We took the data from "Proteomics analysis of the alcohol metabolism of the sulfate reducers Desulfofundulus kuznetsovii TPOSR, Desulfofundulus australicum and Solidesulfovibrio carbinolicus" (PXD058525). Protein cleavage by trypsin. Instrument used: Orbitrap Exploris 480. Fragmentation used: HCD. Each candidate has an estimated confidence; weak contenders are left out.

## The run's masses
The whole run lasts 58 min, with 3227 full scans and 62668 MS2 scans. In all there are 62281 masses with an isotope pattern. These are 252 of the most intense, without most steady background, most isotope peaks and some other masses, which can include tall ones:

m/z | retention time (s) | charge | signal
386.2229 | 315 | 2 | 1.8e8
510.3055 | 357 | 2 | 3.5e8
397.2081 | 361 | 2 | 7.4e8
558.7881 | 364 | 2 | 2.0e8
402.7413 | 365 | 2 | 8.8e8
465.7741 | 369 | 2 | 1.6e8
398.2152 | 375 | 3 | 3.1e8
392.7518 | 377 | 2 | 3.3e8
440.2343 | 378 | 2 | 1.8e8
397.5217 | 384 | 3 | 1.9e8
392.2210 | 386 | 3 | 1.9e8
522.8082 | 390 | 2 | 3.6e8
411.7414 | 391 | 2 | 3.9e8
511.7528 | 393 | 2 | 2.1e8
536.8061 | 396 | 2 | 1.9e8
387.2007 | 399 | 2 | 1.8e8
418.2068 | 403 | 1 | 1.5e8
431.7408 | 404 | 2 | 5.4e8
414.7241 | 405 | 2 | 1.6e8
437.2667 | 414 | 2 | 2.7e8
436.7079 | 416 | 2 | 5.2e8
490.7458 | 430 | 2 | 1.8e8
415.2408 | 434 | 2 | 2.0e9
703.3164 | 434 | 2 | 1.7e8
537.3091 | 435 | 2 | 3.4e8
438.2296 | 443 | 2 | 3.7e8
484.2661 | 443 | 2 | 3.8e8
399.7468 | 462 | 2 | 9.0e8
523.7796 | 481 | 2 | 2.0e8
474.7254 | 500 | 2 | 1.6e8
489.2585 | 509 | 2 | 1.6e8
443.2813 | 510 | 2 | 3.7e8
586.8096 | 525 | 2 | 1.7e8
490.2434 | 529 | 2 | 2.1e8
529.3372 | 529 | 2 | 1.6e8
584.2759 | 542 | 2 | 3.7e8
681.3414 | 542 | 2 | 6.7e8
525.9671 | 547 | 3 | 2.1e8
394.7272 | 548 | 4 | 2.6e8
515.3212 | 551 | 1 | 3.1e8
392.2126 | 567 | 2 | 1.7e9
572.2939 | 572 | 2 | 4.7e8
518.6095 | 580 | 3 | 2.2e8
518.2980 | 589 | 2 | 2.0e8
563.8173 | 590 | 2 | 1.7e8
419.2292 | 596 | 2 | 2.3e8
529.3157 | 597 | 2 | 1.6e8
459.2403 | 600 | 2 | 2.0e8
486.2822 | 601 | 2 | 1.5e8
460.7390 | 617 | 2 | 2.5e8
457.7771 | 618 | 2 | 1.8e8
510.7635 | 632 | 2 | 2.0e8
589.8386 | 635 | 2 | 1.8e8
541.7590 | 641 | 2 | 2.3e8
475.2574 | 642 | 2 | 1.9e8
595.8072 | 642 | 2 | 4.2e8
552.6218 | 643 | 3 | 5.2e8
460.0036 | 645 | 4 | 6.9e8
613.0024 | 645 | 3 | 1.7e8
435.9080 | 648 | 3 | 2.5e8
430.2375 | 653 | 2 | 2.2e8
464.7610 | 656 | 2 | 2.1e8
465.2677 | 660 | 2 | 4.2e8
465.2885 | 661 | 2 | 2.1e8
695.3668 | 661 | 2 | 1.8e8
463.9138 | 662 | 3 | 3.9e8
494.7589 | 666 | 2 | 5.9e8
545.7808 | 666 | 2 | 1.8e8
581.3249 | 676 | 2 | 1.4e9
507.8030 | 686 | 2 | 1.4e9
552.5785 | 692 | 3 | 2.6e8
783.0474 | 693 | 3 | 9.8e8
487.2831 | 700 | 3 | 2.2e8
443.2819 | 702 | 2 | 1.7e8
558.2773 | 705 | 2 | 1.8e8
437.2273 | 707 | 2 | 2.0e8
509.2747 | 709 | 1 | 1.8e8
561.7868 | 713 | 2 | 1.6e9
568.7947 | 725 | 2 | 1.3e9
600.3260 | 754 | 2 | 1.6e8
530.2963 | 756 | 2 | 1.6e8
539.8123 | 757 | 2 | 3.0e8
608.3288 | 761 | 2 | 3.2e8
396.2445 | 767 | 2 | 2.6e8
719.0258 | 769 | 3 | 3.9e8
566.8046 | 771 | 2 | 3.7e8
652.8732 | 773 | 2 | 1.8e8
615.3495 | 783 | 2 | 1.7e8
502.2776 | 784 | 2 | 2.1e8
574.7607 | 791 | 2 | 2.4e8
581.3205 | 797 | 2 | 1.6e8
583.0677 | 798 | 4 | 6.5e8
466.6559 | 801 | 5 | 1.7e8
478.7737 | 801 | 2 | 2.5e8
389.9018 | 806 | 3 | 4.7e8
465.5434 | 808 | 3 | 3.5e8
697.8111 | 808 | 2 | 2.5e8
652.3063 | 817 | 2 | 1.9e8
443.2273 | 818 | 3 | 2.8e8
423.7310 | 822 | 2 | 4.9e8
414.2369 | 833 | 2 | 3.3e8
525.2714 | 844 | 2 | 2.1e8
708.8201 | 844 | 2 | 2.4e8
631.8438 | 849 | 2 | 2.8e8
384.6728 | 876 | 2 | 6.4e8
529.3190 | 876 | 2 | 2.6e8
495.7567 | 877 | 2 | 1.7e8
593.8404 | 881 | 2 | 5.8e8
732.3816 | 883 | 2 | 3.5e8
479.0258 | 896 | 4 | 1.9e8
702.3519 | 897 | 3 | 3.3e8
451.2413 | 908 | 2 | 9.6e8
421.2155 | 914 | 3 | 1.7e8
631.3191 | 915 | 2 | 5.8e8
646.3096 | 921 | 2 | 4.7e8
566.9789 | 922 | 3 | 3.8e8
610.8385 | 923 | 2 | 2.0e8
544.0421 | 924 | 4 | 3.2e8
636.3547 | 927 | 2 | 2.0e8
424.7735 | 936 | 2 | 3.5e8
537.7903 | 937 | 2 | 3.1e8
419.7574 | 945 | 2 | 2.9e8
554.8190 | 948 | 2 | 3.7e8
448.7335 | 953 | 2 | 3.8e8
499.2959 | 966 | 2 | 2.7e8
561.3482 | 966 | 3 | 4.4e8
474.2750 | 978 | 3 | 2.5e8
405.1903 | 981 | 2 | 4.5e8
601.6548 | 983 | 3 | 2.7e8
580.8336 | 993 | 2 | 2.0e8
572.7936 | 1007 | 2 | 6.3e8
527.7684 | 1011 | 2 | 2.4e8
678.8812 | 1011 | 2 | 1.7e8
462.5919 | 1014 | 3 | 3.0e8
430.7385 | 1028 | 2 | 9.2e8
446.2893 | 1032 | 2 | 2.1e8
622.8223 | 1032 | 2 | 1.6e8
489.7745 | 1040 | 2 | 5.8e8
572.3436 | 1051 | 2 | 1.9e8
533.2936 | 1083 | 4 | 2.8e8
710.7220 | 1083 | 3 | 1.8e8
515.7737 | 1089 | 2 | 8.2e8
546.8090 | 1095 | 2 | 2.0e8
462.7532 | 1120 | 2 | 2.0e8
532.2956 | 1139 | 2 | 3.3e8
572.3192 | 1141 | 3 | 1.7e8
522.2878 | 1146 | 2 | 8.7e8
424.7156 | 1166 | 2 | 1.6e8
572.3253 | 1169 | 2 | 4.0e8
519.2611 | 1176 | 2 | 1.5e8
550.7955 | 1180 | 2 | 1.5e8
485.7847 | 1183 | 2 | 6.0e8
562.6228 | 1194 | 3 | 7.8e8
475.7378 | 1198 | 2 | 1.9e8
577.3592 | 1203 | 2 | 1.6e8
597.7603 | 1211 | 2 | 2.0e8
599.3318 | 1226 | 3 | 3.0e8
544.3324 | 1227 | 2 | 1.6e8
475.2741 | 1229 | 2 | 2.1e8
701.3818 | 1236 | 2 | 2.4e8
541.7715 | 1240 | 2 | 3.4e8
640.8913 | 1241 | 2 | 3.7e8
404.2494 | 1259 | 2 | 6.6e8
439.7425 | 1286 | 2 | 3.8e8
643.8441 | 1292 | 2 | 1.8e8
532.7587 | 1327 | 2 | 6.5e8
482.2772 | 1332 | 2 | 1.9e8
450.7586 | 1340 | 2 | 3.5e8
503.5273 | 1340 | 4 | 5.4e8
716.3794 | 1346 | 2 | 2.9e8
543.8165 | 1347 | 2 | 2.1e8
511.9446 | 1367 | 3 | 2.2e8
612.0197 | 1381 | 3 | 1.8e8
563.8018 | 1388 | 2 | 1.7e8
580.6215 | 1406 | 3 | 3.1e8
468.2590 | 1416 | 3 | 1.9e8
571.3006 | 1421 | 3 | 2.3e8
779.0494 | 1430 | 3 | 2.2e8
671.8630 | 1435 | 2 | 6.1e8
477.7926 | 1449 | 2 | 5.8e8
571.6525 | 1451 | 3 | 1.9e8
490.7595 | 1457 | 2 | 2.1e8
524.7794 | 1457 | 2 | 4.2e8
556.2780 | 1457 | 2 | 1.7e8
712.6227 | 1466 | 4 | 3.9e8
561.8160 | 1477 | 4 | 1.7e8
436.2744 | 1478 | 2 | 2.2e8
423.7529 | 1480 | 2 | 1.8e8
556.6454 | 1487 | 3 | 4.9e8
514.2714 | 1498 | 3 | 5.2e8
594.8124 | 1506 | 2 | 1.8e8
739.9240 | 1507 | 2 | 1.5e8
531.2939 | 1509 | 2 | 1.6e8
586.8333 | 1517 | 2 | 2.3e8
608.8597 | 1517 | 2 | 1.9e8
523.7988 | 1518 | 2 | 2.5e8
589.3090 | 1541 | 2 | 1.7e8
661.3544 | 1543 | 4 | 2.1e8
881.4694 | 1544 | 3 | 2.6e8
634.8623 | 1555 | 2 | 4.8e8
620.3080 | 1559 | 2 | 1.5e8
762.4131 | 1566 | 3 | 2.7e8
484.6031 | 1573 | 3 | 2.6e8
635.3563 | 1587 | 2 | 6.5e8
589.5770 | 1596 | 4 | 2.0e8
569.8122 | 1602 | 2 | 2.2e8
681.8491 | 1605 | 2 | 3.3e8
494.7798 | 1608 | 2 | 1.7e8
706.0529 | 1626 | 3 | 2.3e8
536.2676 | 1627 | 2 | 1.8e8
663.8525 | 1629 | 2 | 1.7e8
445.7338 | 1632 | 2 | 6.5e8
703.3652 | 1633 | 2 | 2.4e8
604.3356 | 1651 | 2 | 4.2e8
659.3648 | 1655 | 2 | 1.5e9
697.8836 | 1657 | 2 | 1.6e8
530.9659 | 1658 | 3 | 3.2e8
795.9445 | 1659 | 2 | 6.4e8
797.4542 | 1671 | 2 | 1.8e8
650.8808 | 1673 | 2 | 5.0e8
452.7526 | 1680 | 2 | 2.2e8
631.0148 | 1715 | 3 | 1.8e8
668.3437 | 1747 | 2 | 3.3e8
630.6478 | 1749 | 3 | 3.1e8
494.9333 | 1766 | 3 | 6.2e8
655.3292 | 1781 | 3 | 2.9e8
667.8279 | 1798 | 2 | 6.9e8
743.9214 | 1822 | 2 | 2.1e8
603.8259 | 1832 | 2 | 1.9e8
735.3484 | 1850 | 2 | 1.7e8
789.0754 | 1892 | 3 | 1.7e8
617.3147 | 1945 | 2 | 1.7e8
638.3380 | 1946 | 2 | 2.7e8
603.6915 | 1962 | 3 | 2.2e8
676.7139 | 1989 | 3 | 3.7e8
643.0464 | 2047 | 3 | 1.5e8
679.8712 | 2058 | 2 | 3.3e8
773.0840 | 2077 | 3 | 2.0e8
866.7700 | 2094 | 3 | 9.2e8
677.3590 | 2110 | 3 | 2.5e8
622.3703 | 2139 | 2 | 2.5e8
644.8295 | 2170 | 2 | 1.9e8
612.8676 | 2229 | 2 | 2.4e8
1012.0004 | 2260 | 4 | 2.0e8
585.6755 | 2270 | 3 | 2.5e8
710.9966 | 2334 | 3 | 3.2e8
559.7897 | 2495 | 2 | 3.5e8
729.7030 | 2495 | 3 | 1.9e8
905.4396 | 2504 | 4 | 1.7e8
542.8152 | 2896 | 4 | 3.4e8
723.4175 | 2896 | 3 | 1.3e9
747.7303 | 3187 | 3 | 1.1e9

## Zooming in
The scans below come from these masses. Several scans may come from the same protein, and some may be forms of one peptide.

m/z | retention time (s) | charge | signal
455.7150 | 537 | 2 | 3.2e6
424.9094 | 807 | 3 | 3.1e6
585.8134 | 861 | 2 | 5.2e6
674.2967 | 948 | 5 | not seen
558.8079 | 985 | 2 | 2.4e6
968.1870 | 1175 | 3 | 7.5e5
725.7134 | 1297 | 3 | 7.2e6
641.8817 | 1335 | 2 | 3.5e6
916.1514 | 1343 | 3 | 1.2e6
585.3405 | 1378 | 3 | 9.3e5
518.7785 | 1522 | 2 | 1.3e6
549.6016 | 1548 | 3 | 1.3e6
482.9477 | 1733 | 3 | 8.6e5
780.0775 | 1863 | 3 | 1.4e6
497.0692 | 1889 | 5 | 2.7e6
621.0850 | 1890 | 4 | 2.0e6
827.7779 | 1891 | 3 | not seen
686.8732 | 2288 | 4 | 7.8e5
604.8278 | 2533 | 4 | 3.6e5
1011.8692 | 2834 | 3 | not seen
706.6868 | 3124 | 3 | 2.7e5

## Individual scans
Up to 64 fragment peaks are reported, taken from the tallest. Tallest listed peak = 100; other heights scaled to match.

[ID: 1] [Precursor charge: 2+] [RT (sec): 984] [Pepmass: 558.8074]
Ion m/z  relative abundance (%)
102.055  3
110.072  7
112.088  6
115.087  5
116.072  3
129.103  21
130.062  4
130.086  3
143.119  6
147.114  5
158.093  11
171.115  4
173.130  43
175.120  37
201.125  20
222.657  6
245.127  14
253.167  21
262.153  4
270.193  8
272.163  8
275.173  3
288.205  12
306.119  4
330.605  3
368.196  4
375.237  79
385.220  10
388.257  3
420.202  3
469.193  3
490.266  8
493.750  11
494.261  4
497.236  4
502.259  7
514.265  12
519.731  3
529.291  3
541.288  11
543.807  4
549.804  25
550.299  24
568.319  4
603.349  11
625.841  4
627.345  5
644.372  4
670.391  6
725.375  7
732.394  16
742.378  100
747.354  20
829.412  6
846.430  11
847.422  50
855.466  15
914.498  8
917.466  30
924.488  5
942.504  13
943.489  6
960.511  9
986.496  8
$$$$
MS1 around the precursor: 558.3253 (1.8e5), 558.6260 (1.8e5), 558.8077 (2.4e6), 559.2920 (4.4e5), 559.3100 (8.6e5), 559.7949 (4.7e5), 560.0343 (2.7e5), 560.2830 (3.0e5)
Peak annotations: 175.120 [y1 +R] | 262.153 [y2 +S] | 375.237 [y3 +L] | 490.266 [y4 +D] | 603.349 [y5 +L] | 732.394 [y6 +E] | 847.422 [y7 +D] | 502.259 [y8^2+ +R] | 270.193 [b2 +LR] | 385.220 [b3 +D] | 514.265 [b4 +E] | 627.345 [b5 +L] | 742.378 [b6 +D] | 855.466 [b7 +L] | 942.504 [b8 +S] | 158.093 [y1-NH3] | 245.127 [y2-NH3] | 829.412 [y7-H2O] | 986.496 [y8-NH3] | 493.750 [y8-NH3^2+] | 253.167 [b2-NH3] | 368.196 [b3-NH3] | 497.236 [b4-NH3] | 924.488 [b8-H2O] | 914.498 [a8] | 549.804 [precursor-H2O^2+] | 550.299 [precursor-NH3^2+] | 102.055 [imm E] | 112.088 [imm R-NH3]
Suggested sequence: LRDELDLSR (confidence 0.99)
From: Fis family transcriptional regulator (C3Y92_12350, A0A4P6HPF9, Solidesulfovibrio carbinolicus)
Likely interfering peptide: SLAVDEDIQK, charge 2, m/z 559.30; its peaks: 147.114 [y1] | 201.125 [b2] | 272.163 [b3] | 275.173 [y2] | 388.257 [y3] | 747.354 [y6] | 846.430 [y7] | 917.466 [y8]

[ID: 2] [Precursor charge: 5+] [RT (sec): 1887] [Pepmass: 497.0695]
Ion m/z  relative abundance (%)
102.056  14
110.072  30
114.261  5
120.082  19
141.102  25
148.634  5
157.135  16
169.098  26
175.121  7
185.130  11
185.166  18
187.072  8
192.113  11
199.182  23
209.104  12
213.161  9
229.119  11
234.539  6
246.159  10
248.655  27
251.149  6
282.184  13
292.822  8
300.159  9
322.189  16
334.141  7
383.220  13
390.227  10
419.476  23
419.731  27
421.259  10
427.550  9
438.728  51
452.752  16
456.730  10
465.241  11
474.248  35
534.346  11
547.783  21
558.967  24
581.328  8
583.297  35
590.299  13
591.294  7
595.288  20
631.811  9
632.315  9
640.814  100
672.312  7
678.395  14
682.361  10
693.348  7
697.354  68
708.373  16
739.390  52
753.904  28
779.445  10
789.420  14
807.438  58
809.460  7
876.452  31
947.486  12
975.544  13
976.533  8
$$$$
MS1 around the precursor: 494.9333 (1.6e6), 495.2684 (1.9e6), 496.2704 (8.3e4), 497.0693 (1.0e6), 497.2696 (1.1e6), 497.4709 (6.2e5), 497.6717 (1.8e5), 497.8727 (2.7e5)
Peak annotations: 175.121 [y1 +R] | 246.159 [y2 +A] | 383.220 [y3 +H] | 192.113 [y3^2+] | 248.655 [y4^2+ +I] | 682.361 [y6 +AD] | 739.390 [y7 +G] | 876.452 [y8 +H] | 438.728 [y8^2+] | 292.822 [y8^3+] | 947.486 [y9 +A] | 474.248 [y9^2+] | 547.783 [y10^2+ +F] | 583.297 [y11^2+ +A] | 640.814 [y12^2+ +D] | 427.550 [y12^3+] | 697.354 [y13^2+ +L] | 465.241 [y13^3+] | 753.904 [y14^2+ +L] | 789.420 [y15^2+ +A] | 558.967 [y16^3+ +P] | 213.161 [b2 +VL] | 421.259 [b4 +AH] | 534.346 [b5 +L] | 678.395 [b7 +SG] | 807.438 [b8 +E] | 452.752 [b9^2+ +P] | 975.544 [b10 +A] | 631.811 [y12-H2O^2+] | 185.166 [a2] | 779.445 [a8] | 141.102 [internal PA-CO] | 157.135 [internal LA-CO] | 169.098 [internal PA] | 185.130 [internal LA] | 187.072 [internal GE] | 209.104 [internal AH] | 229.119 [internal LD] | 282.184 [internal PAL] | 300.159 [internal LDA] | 322.189 [internal LAH] | 334.141 [internal DAF] | 102.056 [imm E] | 110.072 [imm H] | 120.082 [imm F] | 632.315 [y12-H2O^2+ isotope]
Suggested sequence: VLAHLSGEPALLDAFAHGADIHAR (confidence 0.99)
From: DNA polymerase I (polA, A0A4P6HPB9, Solidesulfovibrio carbinolicus)

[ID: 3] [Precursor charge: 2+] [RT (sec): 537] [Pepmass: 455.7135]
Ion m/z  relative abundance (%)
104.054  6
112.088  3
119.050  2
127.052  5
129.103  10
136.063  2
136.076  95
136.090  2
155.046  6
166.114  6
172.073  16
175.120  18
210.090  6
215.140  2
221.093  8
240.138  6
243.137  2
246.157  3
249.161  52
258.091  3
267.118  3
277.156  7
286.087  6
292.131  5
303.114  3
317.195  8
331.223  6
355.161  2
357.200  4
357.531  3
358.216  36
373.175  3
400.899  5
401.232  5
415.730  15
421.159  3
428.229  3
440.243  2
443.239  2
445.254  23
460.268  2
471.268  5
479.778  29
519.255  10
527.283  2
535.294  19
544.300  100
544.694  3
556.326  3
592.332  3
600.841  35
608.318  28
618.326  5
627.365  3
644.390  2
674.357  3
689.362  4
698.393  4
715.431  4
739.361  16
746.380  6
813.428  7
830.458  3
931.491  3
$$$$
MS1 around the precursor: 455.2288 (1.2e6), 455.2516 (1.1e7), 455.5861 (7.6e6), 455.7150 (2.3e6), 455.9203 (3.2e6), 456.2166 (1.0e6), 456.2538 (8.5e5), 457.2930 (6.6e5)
Peak annotations: 175.120 [y1 +R] | 246.157 [y2 +A] | 317.195 [y3 +A] | 445.254 [y4 +Q] | 608.318 [y5 +Y] | 739.361 [y6 +M] | 172.073 [b2 +GN] | 303.114 [b3 +M] | 428.229 [y4-NH3] | 155.046 [b2-NH3] | 286.087 [b3-NH3] | 104.054 [imm M] | 112.088 [imm R-NH3] | 136.076 [imm Y]
Suggested sequence: GNMYQAAR (confidence 0.90)
From: Fis family transcriptional regulator (C3Y92_12350, A0A4P6HPF9, Solidesulfovibrio carbinolicus)

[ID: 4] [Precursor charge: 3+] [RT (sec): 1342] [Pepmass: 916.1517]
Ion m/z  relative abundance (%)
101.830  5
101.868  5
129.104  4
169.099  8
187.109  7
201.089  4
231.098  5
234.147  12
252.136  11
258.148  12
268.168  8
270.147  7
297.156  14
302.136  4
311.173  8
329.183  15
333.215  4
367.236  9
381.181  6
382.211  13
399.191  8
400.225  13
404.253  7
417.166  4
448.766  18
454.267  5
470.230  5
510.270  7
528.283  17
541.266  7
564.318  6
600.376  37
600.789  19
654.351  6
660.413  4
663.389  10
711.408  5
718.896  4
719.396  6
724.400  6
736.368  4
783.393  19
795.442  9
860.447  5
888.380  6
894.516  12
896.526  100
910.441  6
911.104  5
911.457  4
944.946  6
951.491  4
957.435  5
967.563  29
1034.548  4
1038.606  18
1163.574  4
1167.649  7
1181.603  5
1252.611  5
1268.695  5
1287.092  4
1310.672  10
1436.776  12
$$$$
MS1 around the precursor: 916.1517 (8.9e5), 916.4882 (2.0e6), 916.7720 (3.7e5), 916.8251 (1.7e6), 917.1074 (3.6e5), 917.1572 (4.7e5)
Peak annotations: 234.147 [y2 +SK] | 333.215 [y3 +V] | 404.253 [y4 +A] | 600.376 [y6 +PV] | 896.526 [y9 +PAQ] | 448.766 [y9^2+] | 967.563 [y10 +A] | 1038.606 [y11 +A] | 1167.649 [y12 +E] | 1268.695 [y13 +T] | 1436.776 [y15 +PA] | 718.896 [y15^2+] | 187.109 [b2 +SV] | 258.148 [b3 +A] | 329.183 [b4 +A] | 400.225 [b5 +A] | 528.283 [b6 +Q] | 724.400 [b8 +PV] | 795.442 [b9 +A] | 894.516 [b10 +V] | 1310.672 [b14] | 129.104 [y1-H2O] | 711.408 [y7-NH3] | 169.099 [b2-H2O] | 311.173 [b4-H2O] | 382.211 [b5-H2O] | 510.270 [b6-H2O] | 201.089 [internal AE] | 231.098 [internal TE] | 252.136 [internal PAT-H2O] | 268.168 [internal PVA] | 270.147 [internal PAT] | 297.156 [internal AQP] | 302.136 [internal ATE] | 367.236 [internal PVAV] | 399.191 [internal EPAT] | 417.166 [internal SAEE] | 454.267 [internal PVAVS] | 470.230 [internal PATEA] | 541.266 [internal PATEAA] | 564.318 [internal PAQPVA] | 719.396 [y15^2+ isotope]
Suggested sequence: SVAAAQPVAVSAEEPATEAAPAQPVAVSK (confidence 0.99)
From: Fis family transcriptional regulator (C3Y92_12350, A0A4P6HPF9, Solidesulfovibrio carbinolicus)

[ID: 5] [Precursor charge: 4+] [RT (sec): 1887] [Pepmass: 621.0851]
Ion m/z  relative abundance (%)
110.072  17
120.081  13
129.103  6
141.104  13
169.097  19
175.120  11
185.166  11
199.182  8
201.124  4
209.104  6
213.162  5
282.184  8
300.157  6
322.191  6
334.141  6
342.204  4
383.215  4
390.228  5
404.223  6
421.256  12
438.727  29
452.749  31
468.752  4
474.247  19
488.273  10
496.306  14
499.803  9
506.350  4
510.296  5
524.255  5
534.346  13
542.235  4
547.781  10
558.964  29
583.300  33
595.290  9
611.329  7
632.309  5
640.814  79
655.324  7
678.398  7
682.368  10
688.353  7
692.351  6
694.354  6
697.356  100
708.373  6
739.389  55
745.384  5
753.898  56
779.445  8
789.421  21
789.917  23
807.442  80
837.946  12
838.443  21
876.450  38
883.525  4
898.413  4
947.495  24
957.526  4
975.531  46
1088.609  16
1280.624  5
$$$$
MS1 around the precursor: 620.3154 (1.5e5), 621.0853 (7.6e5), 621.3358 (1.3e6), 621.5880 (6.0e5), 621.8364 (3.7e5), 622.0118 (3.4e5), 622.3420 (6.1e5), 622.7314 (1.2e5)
The same neutral mass as scan 2, at another charge and at about the same time. The peaks in common include scan 2's y9^2+, y10^2+, y11^2+, y12^2+, y13^2+, y14^2+, y15^2+ and y16^3+.
Peak annotations: 175.120 [y1 +R] | 383.215 [y3 +HA] | 496.306 [y4 +I] | 611.329 [y5 +D] | 682.368 [y6 +A] | 739.389 [y7 +G] | 876.450 [y8 +H] | 438.727 [y8^2+] | 947.495 [y9 +A] | 474.247 [y9^2+] | 547.781 [y10^2+ +F] | 583.300 [y11^2+ +A] | 1280.624 [y12 +D] | 640.814 [y12^2+] | 697.356 [y13^2+ +L] | 753.898 [y14^2+ +L] | 789.421 [y15^2+ +A] | 837.946 [y16^2+ +P] | 558.964 [y16^3+] | 213.162 [b2 +VL] | 421.256 [b4 +AH] | 534.346 [b5 +L] | 678.398 [b7 +SG] | 807.442 [b8 +E] | 404.223 [b8^2+] | 452.749 [b9^2+ +P] | 975.531 [b10 +A] | 488.273 [b10^2+] | 1088.609 [b11 +L] | 688.353 [y13-H2O^2+] | 745.384 [y14-NH3^2+] | 957.526 [b10-H2O] | 185.166 [a2] | 506.350 [a5] | 779.445 [a8] | 141.104 [internal PA-CO] | 169.097 [internal PA] | 201.124 [internal LS] | 209.104 [internal AH] | 282.184 [internal PAL] | 300.157 [internal LDA] | 322.191 [internal LAH] | 334.141 [internal DAF] | 342.204 [internal LLD] | 510.296 [internal PALLD] | 110.072 [imm H] | 120.081 [imm F] | 789.917 [y15^2+ isotope] | 838.443 [y16^2+ isotope]
Suggested sequence: VLAHLSGEPALLDAFAHGADIHAR (confidence 0.99)
From: DNA polymerase I (polA, A0A4P6HPB9, Solidesulfovibrio carbinolicus)

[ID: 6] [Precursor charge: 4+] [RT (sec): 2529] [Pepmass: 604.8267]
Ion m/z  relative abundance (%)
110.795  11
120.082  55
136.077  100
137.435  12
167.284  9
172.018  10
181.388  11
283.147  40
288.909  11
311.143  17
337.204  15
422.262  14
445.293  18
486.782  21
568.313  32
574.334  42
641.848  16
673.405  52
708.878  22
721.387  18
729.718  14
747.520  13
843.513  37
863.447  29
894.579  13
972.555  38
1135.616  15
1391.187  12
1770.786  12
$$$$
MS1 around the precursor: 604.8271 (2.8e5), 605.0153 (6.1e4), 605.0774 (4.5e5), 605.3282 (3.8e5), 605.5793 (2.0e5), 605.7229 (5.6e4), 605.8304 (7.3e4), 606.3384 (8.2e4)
Peak annotations: 445.293 [y4] | 574.334 [y5 +E] | 673.405 [y6 +V] | 337.204 [y6^2+] | 843.513 [y8 +GI] | 422.262 [y8^2+] | 972.555 [y9 +E] | 486.782 [y9^2+] | 1135.616 [y10 +Y] | 568.313 [y10^2+] | 641.848 [y11^2+ +F] | 311.143 [b2 +YF] | 863.447 [b7] | 283.147 [a2] | 120.082 [imm F] | 136.077 [imm Y]
Suggested sequence: YFERLPGLSAFYEGIVEAAKR (confidence 0.90)
From: DNA polymerase I (polA, A0A4P6HPB9, Solidesulfovibrio carbinolicus)

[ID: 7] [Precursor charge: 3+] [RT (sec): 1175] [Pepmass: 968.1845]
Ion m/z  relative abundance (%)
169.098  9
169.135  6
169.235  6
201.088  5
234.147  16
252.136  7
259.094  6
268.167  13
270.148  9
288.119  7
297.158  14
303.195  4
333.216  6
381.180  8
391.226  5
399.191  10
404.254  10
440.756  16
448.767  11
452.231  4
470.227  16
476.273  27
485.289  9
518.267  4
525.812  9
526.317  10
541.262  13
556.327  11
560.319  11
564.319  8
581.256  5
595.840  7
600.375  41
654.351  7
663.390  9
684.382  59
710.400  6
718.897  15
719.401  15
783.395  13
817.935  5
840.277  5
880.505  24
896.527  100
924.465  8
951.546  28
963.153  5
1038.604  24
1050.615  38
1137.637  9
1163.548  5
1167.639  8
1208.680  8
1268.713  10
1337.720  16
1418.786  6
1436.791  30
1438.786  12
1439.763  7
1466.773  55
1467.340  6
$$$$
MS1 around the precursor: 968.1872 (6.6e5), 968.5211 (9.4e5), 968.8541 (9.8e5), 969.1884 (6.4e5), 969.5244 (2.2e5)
Relative to scan 4, this peptide measures about 156.10 Da heavier. Recurring here: scan 4's y4, y6, y9, y9^2+, y11, y12, y15 and y15^2+. Shifted by that mass: scan 4's b4 to 485.289 (b5 here), b5 to 556.327 (b6 here), b6 to 684.382 (b7 here), b8 to 880.505 (b9 here), b9 to 951.546 (b10 here).
Peak annotations: 234.147 [y2 +SK] | 333.216 [y3 +V] | 404.254 [y4 +A] | 600.375 [y6 +PV] | 896.527 [y9 +PAQ] | 448.767 [y9^2+] | 1038.604 [y11 +AA] | 1167.639 [y12 +E] | 1436.791 [y15 +PAT] | 718.897 [y15^2+] | 485.289 [b5] | 556.327 [b6 +A] | 684.382 [b7 +Q] | 391.226 [b8^2+ +P] | 880.505 [b9 +V] | 440.756 [b9^2+] | 951.546 [b10 +A] | 476.273 [b10^2+] | 1050.615 [b11 +V] | 525.812 [b11^2+] | 1137.637 [b12 +S] | 1208.680 [b13 +A] | 1337.720 [b14 +E] | 1466.773 [b15 +E] | 817.935 [b17^2+ +PA] | 1418.786 [y15-H2O] | 270.148 [b6-NH3^2+] | 560.319 [b12-H2O^2+] | 595.840 [b13-H2O^2+] | 924.465 [b19-NH3^2+] | 1438.786 [a15] | 169.098 [internal PA] | 201.088 [internal AE] | 259.094 [internal EE] | 268.167 [internal PVA] | 288.119 [internal SAE] | 297.158 [internal AQP] | 399.191 [internal EPAT] | 470.227 [internal PATEA] | 541.262 [internal PATEAA] | 564.319 [internal PAQPVA] | 526.317 [b11^2+ isotope] | 719.401 [y15^2+ isotope]
Suggested sequence: RSVAAAQPVAVSAEEPATEAAPAQPVAVSK (confidence 0.99)
From: Fis family transcriptional regulator (C3Y92_12350, A0A4P6HPF9, Solidesulfovibrio carbinolicus)

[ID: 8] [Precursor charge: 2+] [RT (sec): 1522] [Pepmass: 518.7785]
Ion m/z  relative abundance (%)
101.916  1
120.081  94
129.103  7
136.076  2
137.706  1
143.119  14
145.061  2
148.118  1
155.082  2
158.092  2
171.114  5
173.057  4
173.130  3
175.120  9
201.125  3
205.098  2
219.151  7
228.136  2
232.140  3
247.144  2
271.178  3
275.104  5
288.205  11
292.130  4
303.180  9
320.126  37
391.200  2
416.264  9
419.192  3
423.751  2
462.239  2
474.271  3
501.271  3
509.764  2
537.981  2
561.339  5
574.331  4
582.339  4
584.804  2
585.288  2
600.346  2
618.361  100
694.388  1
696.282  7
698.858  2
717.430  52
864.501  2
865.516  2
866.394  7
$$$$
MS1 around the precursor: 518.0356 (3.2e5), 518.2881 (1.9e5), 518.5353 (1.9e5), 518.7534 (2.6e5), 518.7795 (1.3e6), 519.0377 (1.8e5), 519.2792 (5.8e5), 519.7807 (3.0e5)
Peak annotations: 175.120 [y1 +R] | 232.140 [y2 +G] | 303.180 [y3 +A] | 416.264 [y4 +L] | 618.361 [y6 +TT] | 717.430 [y7 +V] | 864.501 [y8 +F] | 173.057 [b2 +DG] | 320.126 [b3 +F] | 419.192 [b4 +V] | 158.092 [y1-NH3] | 600.346 [y6-H2O] | 423.751 [y8-H2O^2+] | 145.061 [a2] | 292.130 [a3] | 391.200 [a4] | 173.130 [internal VT-CO] | 201.125 [internal VT] | 205.098 [internal GF] | 219.151 [internal FV-CO] | 247.144 [internal FV] | 120.081 [imm F]
Suggested sequence: DGFVTTLAGR (confidence 0.99)
From: DNA polymerase I (polA, A0A4P6HPB9, Solidesulfovibrio carbinolicus)

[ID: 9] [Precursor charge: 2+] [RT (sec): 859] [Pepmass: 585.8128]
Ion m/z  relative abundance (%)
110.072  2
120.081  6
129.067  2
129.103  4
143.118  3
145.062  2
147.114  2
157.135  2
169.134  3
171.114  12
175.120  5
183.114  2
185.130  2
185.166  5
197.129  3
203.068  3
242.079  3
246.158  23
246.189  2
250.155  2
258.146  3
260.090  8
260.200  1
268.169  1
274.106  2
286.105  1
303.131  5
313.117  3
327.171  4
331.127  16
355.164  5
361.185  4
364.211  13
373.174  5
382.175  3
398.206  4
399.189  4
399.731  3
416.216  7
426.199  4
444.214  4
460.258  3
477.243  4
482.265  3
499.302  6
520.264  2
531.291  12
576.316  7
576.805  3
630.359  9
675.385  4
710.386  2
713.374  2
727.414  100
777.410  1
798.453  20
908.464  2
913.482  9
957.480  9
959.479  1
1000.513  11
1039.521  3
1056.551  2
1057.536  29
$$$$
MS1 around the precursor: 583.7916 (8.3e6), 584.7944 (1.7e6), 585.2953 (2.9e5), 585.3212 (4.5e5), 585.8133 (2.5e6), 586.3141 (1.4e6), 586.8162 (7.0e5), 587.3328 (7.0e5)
Peak annotations: 175.120 [y1 +R] | 246.158 [y2 +A] | 361.185 [y3 +D] | 460.258 [y4 +V] | 531.291 [y5 +A] | 630.359 [y6 +V] | 727.414 [y7 +P] | 364.211 [y7^2+] | 798.453 [y8 +A] | 399.731 [y8^2+] | 913.482 [y9 +D] | 1000.513 [y10 +S] | 1057.536 [y11 +G] | 171.114 [b2 +IG] | 258.146 [b3 +S] | 373.174 [b4 +D] | 444.214 [b5 +A] | 710.386 [y7-NH3] | 1039.521 [y11-H2O] | 520.264 [y11-H2O^2+] | 355.164 [b4-H2O] | 426.199 [b5-H2O] | 143.118 [a2] | 416.216 [a5] | 576.805 [precursor-H2O^2+] | 145.062 [internal GS] | 169.134 [internal PV-CO] | 197.129 [internal PV] | 203.068 [internal SD] | 242.079 [internal GSD-H2O] | 260.090 [internal GSD] | 268.169 [internal APV] | 274.106 [internal SDA] | 331.127 [internal GSDA] | 482.265 [internal PVAVD]
Suggested sequence: IGSDAPVAVDAR (confidence 0.99)
From: Fis family transcriptional regulator (C3Y92_12350, A0A4P6HPF9, Solidesulfovibrio carbinolicus)

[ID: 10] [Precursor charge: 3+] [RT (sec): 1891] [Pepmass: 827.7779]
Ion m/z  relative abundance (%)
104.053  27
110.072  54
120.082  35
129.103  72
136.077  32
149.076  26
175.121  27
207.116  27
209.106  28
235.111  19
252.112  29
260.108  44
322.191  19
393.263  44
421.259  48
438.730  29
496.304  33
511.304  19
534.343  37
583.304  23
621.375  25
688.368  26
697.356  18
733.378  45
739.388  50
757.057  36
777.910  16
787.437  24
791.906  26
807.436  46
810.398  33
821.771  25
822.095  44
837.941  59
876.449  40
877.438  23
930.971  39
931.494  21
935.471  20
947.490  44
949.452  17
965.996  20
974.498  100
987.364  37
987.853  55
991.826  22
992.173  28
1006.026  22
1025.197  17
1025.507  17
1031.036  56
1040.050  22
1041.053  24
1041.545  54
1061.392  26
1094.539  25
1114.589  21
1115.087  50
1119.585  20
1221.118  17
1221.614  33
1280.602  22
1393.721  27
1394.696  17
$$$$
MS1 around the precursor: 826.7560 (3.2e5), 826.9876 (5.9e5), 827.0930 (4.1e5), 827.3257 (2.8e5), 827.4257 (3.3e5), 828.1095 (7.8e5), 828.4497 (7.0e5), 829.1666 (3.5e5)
Same neutral mass as scan 5, at another charge and at about the same time. Recurring here: that scan's y7, y8, y8^2+, y9, y11^2+, y12, y13^2+ and y16^2+.
Peak annotations: 175.121 [y1 +R] | 496.304 [y4 +IHA] | 739.388 [y7 +GAD] | 876.449 [y8 +H] | 438.730 [y8^2+] | 947.490 [y9 +A] | 1094.539 [y10 +F] | 583.304 [y11^2+ +A] | 1280.602 [y12 +D] | 1393.721 [y13 +L] | 697.356 [y13^2+] | 837.941 [y16^2+ +PAL] | 930.971 [y18^2+ +GE] | 974.498 [y19^2+ +S] | 1031.036 [y20^2+ +L] | 733.378 [y21^3+ +H] | 757.057 [y22^3+ +A] | 421.259 [b4] | 534.343 [b5 +L] | 621.375 [b6 +S] | 807.436 [b8 +GE] | 965.996 [y19-NH3^2+] | 1041.053 [b21-H2O^2+] | 393.263 [a4] | 821.771 [precursor-H2O^3+] | 822.095 [precursor-NH3^3+] | 209.106 [internal AH] | 322.191 [internal LAH] | 110.072 [imm H] | 120.082 [imm F]
Suggested sequence: VLAHLSGEPALLDAFAHGADIHAR (confidence 0.99)
From: DNA polymerase I (polA, A0A4P6HPB9, Solidesulfovibrio carbinolicus)

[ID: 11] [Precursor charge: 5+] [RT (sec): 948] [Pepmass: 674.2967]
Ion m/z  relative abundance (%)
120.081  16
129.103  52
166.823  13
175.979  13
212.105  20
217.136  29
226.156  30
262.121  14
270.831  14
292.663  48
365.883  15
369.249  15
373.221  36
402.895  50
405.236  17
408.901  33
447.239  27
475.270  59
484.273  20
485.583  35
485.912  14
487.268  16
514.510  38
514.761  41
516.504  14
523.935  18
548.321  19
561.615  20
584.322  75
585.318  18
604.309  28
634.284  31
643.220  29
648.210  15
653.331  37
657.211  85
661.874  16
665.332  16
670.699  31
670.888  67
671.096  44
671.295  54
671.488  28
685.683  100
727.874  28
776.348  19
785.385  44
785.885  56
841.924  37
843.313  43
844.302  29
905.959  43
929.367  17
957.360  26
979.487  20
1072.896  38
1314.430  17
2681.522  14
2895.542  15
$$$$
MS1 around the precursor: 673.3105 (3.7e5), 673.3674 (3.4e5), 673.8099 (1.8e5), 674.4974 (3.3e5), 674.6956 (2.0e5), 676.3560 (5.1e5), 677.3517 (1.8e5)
Peak annotations: none
Suggested sequence: unknown

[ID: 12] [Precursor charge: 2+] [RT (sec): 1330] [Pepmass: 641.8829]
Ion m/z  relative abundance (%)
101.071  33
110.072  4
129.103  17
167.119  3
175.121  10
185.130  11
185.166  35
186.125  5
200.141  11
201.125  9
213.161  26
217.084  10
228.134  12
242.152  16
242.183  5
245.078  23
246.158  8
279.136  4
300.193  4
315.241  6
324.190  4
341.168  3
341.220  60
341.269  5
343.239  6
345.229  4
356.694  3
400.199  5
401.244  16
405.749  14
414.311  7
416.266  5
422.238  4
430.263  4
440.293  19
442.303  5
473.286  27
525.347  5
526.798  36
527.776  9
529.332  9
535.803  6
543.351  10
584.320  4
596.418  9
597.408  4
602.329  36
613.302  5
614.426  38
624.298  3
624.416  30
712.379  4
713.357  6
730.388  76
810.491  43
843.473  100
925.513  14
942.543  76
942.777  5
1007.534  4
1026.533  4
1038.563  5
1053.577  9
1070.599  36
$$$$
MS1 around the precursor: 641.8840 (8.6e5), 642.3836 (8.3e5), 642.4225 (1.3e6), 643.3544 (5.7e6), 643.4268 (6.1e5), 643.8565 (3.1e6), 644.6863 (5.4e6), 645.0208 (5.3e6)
Peak annotations: 175.121 [y1 +R] | 246.158 [y2 +A] | 345.229 [y3 +V] | 416.266 [y4 +A] | 473.286 [y5 +G] | 602.329 [y6 +E] | 730.388 [y7 +Q] | 843.473 [y8 +I] | 422.238 [y8^2+] | 942.543 [y9 +V] | 1070.599 [y10 +Q] | 535.803 [y10^2+] | 213.161 [b2 +VL] | 341.220 [b3 +Q] | 440.293 [b4 +V] | 584.320 [y6-H2O] | 712.379 [y7-H2O] | 713.357 [y7-NH3] | 356.694 [y7-H2O^2+] | 925.513 [y9-NH3] | 1053.577 [y10-NH3] | 526.798 [y10-H2O^2+] | 324.190 [b3-NH3] | 185.166 [a2] | 200.141 [internal QV-CO] | 228.134 [internal QV] | 242.152 [internal LQ] | 101.071 [imm Q]
Suggested sequence: VLQVIQEGAVAR (confidence 0.99)
From: Fis family transcriptional regulator (C3Y92_12350, A0A4P6HPF9, Solidesulfovibrio carbinolicus)

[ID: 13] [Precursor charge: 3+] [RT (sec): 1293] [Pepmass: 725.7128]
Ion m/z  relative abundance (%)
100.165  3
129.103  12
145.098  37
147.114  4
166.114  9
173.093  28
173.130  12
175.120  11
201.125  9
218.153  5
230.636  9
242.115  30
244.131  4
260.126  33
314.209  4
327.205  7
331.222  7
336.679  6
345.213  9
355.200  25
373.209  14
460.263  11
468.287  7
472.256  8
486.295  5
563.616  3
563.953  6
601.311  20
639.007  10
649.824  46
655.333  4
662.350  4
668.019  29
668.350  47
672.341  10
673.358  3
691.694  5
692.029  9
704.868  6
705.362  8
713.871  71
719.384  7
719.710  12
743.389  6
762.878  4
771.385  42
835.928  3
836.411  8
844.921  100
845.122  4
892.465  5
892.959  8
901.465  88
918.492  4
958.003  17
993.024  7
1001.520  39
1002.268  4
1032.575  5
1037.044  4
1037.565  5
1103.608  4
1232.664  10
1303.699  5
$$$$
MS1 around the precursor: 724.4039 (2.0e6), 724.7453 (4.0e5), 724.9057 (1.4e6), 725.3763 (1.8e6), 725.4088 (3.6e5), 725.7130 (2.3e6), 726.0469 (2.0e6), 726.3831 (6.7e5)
Peak annotations: 175.120 [y1 +R] | 331.222 [y2 +R] | 166.114 [y2^2+] | 460.263 [y3 +E] | 230.636 [y3^2+] | 672.341 [y5 +PD] | 336.679 [y5^2+] | 743.389 [y6 +A] | 472.256 [y8^2+ +TV] | 649.824 [y11^2+ +PEE] | 713.871 [y12^2+ +K] | 771.385 [y13^2+ +D] | 844.921 [y14^2+ +F] | 901.465 [y15^2+ +L] | 958.003 [y16^2+ +I] | 639.007 [y16^3+] | 1001.520 [y17^2+ +S] | 668.019 [y17^3+] | 1037.044 [y18^2+ +A] | 691.694 [y18^3+] | 173.093 [b2 +TA] | 260.126 [b3 +S] | 373.209 [b4 +I] | 486.295 [b5 +L] | 704.868 [y12-H2O^2+] | 705.362 [y12-NH3^2+] | 762.878 [y13-NH3^2+] | 836.411 [y14-NH3^2+] | 892.465 [y15-H2O^2+] | 892.959 [y15-NH3^2+] | 242.115 [b3-H2O] | 355.200 [b4-H2O] | 468.287 [b5-H2O] | 145.098 [a2] | 345.213 [a4] | 719.710 [precursor-NH3^3+] | 173.130 [internal SI-CO] | 201.125 [internal SI] | 244.131 [internal DK] | 314.209 [internal SIL] | 668.350 [y17^3+ isotope] | 692.029 [y18^3+ isotope]
Suggested sequence: TASILFDKPEETVAPDERR selected as M+1 (confidence 0.99)
From: DNA polymerase I (polA, A0A4P6HPB9, Solidesulfovibrio carbinolicus)

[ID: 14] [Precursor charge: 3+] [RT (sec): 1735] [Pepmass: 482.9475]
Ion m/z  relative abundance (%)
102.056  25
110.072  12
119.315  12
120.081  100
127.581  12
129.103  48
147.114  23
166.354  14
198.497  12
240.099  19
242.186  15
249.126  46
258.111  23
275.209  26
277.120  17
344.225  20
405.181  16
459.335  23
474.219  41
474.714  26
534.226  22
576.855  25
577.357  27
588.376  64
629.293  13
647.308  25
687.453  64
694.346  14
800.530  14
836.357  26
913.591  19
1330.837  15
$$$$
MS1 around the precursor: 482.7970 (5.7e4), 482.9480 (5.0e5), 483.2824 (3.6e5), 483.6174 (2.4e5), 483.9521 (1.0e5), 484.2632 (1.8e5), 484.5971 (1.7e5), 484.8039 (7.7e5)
Peak annotations: 147.114 [y1 +K] | 275.209 [y2 +K] | 459.335 [y4 +AL] | 588.376 [y5 +E] | 687.453 [y6 +V] | 344.225 [y6^2+] | 800.530 [y7 +L] | 277.120 [b2 +FE] | 405.181 [b3 +Q] | 534.226 [b4 +E] | 647.308 [b5 +L] | 129.103 [y1-H2O] | 576.855 [y10-H2O^2+] | 577.357 [y10-NH3^2+] | 629.293 [b5-H2O] | 249.126 [a2] | 240.099 [internal EQ-H2O] | 242.186 [internal LK] | 258.111 [internal EQ] | 102.056 [imm E] | 120.081 [imm F]
Suggested sequence: FEQELLVEALKK (confidence 0.99)
From: Fis family transcriptional regulator (C3Y92_12350, A0A4P6HPF9, Solidesulfovibrio carbinolicus)

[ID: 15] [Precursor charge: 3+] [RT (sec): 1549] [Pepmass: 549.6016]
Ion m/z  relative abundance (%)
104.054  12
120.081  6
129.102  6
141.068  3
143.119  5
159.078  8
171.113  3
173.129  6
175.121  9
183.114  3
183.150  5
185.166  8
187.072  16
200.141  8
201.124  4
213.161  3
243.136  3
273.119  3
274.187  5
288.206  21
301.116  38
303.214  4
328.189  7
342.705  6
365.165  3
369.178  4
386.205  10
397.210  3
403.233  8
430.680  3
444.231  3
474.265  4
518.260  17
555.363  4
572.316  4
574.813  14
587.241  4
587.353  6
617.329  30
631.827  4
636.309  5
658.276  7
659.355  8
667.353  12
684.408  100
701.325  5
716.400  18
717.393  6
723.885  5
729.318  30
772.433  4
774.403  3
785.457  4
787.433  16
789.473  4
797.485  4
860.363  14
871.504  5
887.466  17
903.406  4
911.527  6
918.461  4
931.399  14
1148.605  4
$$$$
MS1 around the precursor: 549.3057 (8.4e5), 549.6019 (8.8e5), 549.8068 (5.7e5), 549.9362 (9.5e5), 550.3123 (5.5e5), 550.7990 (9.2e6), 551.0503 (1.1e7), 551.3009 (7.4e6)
Peak annotations: 175.121 [y1 +R] | 274.187 [y2 +V] | 403.233 [y3 +E] | 518.260 [y4 +D] | 617.329 [y5 +V] | 716.400 [y6 +V] | 787.433 [y7 +A] | 918.461 [y8 +M] | 587.241 [b5] | 658.276 [b6 +A] | 729.318 [b7 +A] | 365.165 [b7^2+] | 860.363 [b8 +M] | 430.680 [b8^2+] | 931.399 [b9 +A] | 386.205 [y3-NH3] | 701.325 [a7] | 903.406 [a9] | 104.054 [imm M]
Suggested sequence: GRDEEAAMAVVDEVR (confidence 0.99)
From: Phage shock protein B (C3Y92_03500, A0A4P6HIJ5, Solidesulfovibrio carbinolicus)

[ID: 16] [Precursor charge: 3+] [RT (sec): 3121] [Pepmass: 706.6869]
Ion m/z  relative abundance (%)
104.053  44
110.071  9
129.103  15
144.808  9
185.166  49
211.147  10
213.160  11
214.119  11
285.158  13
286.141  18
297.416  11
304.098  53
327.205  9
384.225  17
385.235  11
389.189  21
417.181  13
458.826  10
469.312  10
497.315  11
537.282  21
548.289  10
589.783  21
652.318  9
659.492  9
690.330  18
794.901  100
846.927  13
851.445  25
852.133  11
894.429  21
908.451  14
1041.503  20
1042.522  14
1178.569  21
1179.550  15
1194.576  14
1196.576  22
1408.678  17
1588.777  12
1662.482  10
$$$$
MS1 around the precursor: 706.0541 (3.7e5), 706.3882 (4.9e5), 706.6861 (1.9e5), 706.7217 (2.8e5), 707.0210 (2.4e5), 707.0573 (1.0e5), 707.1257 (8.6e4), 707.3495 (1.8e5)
Peak annotations: 537.282 [y4] | 652.318 [y5 +D] | 894.429 [y7 +LE] | 1041.503 [y8 +F] | 1178.569 [y9 +H] | 589.783 [y9^2+] | 1588.777 [y13] | 794.901 [y13^2+] | 851.445 [y14^2+ +L] | 304.098 [b3 +MGD] | 417.181 [b4 +I] | 908.451 [b16^2+] | 389.189 [a4] | 211.147 [internal LP] | 286.141 [internal GDI] | 548.289 [internal PLAEH] | 104.053 [imm M] | 110.071 [imm H]
Suggested sequence: MGDILPLAEHFLEDFSQR (confidence 0.90)
From: Fis family transcriptional regulator (C3Y92_12350, A0A4P6HPF9, Solidesulfovibrio carbinolicus)

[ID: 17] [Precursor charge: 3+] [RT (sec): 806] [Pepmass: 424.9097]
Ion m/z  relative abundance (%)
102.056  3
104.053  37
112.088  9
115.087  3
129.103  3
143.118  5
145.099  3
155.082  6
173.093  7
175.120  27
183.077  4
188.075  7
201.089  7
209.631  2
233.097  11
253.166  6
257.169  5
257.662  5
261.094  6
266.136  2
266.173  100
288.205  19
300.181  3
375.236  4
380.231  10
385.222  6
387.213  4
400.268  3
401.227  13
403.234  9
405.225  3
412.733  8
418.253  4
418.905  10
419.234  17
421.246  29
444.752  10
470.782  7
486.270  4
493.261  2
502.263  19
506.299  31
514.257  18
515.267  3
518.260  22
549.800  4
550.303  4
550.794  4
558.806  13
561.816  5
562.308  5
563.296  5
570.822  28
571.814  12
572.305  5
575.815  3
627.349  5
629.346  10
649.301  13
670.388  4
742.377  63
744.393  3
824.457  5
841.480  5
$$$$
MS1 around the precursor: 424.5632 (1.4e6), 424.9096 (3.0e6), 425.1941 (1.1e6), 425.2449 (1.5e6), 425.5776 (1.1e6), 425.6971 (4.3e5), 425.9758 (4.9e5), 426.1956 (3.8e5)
Against scan 1, the neutral mass is about 156.11 Da heavier. The peaks in common include scan 1's b3, b4, b5, b6 and y1. Moved by the same mass: scan 1's y2 to 418.253 (y3 here).
Peak annotations: 175.120 [y1 +R] | 418.253 [y3 +SR] | 209.631 [y3^2+] | 266.173 [y4^2+ +L] | 380.231 [y6^2+ +LD] | 444.752 [y7^2+ +E] | 502.263 [y8^2+ +D] | 387.213 [y9^3+ +R] | 385.222 [b3 +LRD] | 514.257 [b4 +E] | 627.349 [b5 +L] | 742.377 [b6 +D] | 549.800 [b9^2+ +LSR] | 401.227 [y3-NH3] | 257.169 [y4-H2O^2+] | 257.662 [y4-NH3^2+] | 629.346 [y5-NH3] | 493.261 [y8-H2O^2+] | 253.166 [b2-NH3] | 486.270 [a4] | 418.905 [precursor-H2O^3+] | 419.234 [precursor-NH3^3+] | 102.056 [imm E] | 112.088 [imm R-NH3] | 550.303 [b9^2+ isotope]
Suggested sequence: LRDELDLSRR (confidence 0.99)
From: Fis family transcriptional regulator (C3Y92_12350, A0A4P6HPF9, Solidesulfovibrio carbinolicus)

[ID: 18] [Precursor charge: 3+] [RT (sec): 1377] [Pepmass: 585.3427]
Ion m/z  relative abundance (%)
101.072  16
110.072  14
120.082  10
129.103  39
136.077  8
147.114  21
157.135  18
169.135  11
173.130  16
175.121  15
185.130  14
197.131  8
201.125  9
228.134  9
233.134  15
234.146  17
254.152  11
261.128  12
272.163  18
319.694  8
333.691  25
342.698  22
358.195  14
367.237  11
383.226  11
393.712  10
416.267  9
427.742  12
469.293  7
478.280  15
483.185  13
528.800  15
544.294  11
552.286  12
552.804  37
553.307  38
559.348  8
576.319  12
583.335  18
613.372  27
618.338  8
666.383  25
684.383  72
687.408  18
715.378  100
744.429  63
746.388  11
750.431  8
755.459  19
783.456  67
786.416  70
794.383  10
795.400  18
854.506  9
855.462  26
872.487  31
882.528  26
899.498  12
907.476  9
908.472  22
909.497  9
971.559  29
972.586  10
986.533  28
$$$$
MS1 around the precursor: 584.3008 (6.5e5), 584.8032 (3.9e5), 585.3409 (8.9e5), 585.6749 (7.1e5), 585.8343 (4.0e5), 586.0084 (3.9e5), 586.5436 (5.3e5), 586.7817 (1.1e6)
Peak annotations: 147.114 [y1 +K] | 559.348 [y5] | 687.408 [y7 +GA] | 744.429 [y8 +G] | 872.487 [y9 +Q] | 971.559 [y10 +V] | 469.293 [b4] | 583.335 [b5 +N] | 684.383 [b6 +T] | 342.698 [b6^2+] | 783.456 [b7 +V] | 882.528 [b8 +V] | 129.103 [y1-H2O] | 855.462 [y9-NH3] | 427.742 [y9-H2O^2+] | 333.691 [b6-H2O^2+] | 383.226 [b7-H2O^2+] | 755.459 [a7] | 101.072 [imm Q]
Suggested sequence: RQAINTVVQGGAADIIK (confidence 0.90)
From: DNA polymerase I (polA, A0A4P6HPB9, Solidesulfovibrio carbinolicus)

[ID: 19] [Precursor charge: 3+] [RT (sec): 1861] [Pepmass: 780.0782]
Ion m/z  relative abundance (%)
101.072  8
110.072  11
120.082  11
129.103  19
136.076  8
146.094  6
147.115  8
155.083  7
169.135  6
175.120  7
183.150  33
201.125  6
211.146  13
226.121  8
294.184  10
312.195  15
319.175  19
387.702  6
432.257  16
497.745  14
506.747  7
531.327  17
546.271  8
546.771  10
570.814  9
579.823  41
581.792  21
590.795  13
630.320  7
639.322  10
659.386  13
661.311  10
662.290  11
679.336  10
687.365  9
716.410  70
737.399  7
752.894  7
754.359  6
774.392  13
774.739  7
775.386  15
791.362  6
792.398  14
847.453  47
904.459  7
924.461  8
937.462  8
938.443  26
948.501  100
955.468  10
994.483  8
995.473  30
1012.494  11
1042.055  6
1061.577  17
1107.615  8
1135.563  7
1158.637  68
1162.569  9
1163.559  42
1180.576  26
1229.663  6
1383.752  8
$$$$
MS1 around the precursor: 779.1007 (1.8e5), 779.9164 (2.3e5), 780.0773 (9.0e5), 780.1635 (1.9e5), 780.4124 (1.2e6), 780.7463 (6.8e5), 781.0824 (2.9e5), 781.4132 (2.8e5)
Peak annotations: 175.120 [y1 +R] | 319.175 [y3 +GS] | 432.257 [y4 +I] | 531.327 [y5 +V] | 659.386 [y6 +Q] | 716.410 [y7 +G] | 847.453 [y8 +M] | 948.501 [y9 +T] | 1061.577 [y10 +I] | 1158.637 [y11 +P] | 579.823 [y11^2+] | 1229.663 [y12 +A] | 1383.752 [y14 +GP] | 792.398 [b7] | 955.468 [b8 +Y] | 1012.494 [b9 +G] | 506.747 [b9^2+] | 1180.576 [b11 +PA] | 590.795 [b11^2+] | 639.322 [b12^2+ +P] | 904.459 [b17^2+] | 570.814 [y11-H2O^2+] | 661.311 [b6-H2O] | 662.290 [b6-NH3] | 775.386 [b7-NH3] | 387.702 [b7-H2O^2+] | 937.462 [b8-H2O] | 938.443 [b8-NH3] | 994.483 [b9-H2O] | 995.473 [b9-NH3] | 497.745 [b9-H2O^2+] | 546.271 [b10-H2O^2+] | 1162.569 [b11-H2O] | 1163.559 [b11-NH3] | 581.792 [b11-H2O^2+] | 630.320 [b12-H2O^2+] | 101.072 [a1] | 774.392 [precursor-NH3^3+] | 155.083 [internal GP] | 183.150 [internal PI-CO] | 211.146 [internal PI] | 226.121 [internal GPA] | 294.184 [internal PIT-H2O] | 312.195 [internal PIT] | 110.072 [imm H] | 136.076 [imm Y] | 546.771 [b10-H2O^2+ isotope]
Suggested sequence: QQGLDHLYGPAPITMGQVIGSR (confidence 0.99)
From: Fis family transcriptional regulator (C3Y92_12350, A0A4P6HPF9, Solidesulfovibrio carbinolicus)

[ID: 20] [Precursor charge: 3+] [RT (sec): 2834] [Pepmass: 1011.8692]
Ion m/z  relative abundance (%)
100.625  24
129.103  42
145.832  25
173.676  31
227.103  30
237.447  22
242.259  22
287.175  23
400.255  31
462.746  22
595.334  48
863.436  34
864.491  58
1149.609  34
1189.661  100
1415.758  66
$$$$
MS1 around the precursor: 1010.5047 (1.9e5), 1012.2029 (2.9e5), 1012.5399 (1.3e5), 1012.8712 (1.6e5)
Peak annotations: 864.491 [y8] | 1189.661 [y11 +PEV] | 595.334 [y11^2+] | 1415.758 [y13 +PE] | 287.175 [b3 +ASK] | 1149.609 [b10] | 129.103 [y1-H2O] | 227.103 [internal PE]
Suggested sequence: ASKIPNYFEVLLENPEPEVFDTAVLAK (confidence 0.60)
From: DUF5343 domain-containing protein (C3Y92_16815, A0A4V0YRE7, Solidesulfovibrio carbinolicus), if the peptide is right

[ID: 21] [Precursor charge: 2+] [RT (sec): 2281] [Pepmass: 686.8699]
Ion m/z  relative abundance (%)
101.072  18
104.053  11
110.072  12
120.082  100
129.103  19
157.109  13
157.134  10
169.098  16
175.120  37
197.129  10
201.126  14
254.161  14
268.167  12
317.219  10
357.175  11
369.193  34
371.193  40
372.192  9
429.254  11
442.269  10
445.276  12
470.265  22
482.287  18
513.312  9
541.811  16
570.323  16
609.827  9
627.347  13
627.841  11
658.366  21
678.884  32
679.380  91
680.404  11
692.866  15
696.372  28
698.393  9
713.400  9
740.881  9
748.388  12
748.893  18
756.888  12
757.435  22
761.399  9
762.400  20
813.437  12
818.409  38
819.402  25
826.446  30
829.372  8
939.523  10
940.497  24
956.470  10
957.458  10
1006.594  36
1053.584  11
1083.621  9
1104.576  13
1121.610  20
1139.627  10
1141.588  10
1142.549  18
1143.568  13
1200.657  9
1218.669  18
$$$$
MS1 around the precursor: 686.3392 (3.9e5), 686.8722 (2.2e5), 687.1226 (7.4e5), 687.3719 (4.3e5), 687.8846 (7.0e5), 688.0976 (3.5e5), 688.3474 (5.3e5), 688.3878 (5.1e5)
Peak annotations: none
Suggested sequence: no reliable match

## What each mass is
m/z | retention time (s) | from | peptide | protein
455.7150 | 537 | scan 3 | GNMYQAAR | Fis family transcriptional regulator (A0A4P6HPF9)
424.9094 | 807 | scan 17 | LRDELDLSRR | Fis family transcriptional regulator (A0A4P6HPF9)
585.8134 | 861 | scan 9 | IGSDAPVAVDAR | Fis family transcriptional regulator (A0A4P6HPF9)
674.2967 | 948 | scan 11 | unassigned | -
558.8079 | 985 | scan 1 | LRDELDLSR | Fis family transcriptional regulator (A0A4P6HPF9)
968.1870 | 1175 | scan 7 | RSVAAAQPVAVSAEEPATEAAPAQPVAVSK | Fis family transcriptional regulator (A0A4P6HPF9)
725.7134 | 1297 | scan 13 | TASILFDKPEETVAPDERR selected as M+1 | polA
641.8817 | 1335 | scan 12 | VLQVIQEGAVAR | Fis family transcriptional regulator (A0A4P6HPF9)
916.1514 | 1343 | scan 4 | SVAAAQPVAVSAEEPATEAAPAQPVAVSK | Fis family transcriptional regulator (A0A4P6HPF9)
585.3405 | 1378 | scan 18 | RQAINTVVQGGAADIIK | polA
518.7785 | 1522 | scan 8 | DGFVTTLAGR | polA
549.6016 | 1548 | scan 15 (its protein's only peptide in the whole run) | GRDEEAAMAVVDEVR | Phage shock protein B (A0A4P6HIJ5) (rests on one peptide)
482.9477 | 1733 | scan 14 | FEQELLVEALKK | Fis family transcriptional regulator (A0A4P6HPF9)
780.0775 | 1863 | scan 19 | QQGLDHLYGPAPITMGQVIGSR | Fis family transcriptional regulator (A0A4P6HPF9)
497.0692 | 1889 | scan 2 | VLAHLSGEPALLDAFAHGADIHAR | polA
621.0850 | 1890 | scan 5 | VLAHLSGEPALLDAFAHGADIHAR | polA
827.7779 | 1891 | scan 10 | VLAHLSGEPALLDAFAHGADIHAR | polA
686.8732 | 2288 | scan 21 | unassigned | -
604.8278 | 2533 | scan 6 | YFERLPGLSAFYEGIVEAAKR | polA
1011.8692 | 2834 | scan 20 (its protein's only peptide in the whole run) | ASKIPNYFEVLLENPEPEVFDTAVLAK (uncertain) | DUF5343 domain-containing protein (A0A4V0YRE7), if the peptide is right (rests on one peptide)
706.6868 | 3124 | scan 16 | MGDILPLAEHFLEDFSQR | Fis family transcriptional regulator (A0A4P6HPF9)

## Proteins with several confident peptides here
- Scans 1, 3, 4, 7, 9, 12, 14, 16, 17 and 19: 10 peptides of Fis family transcriptional regulator (C3Y92_12350, A0A4P6HPF9, Solidesulfovibrio carbinolicus). These scans cover residues 73-94, 183-221, 328-351, 391-408, 482-493 and 496-503 of its 532 residues.
- Scans 2, 5, 6, 8, 10, 13 and 18: 5 peptides of DNA polymerase I (polA, A0A4P6HPB9, Solidesulfovibrio carbinolicus). These scans cover residues 673-715, 751-781 and 801-817 of its 888 residues.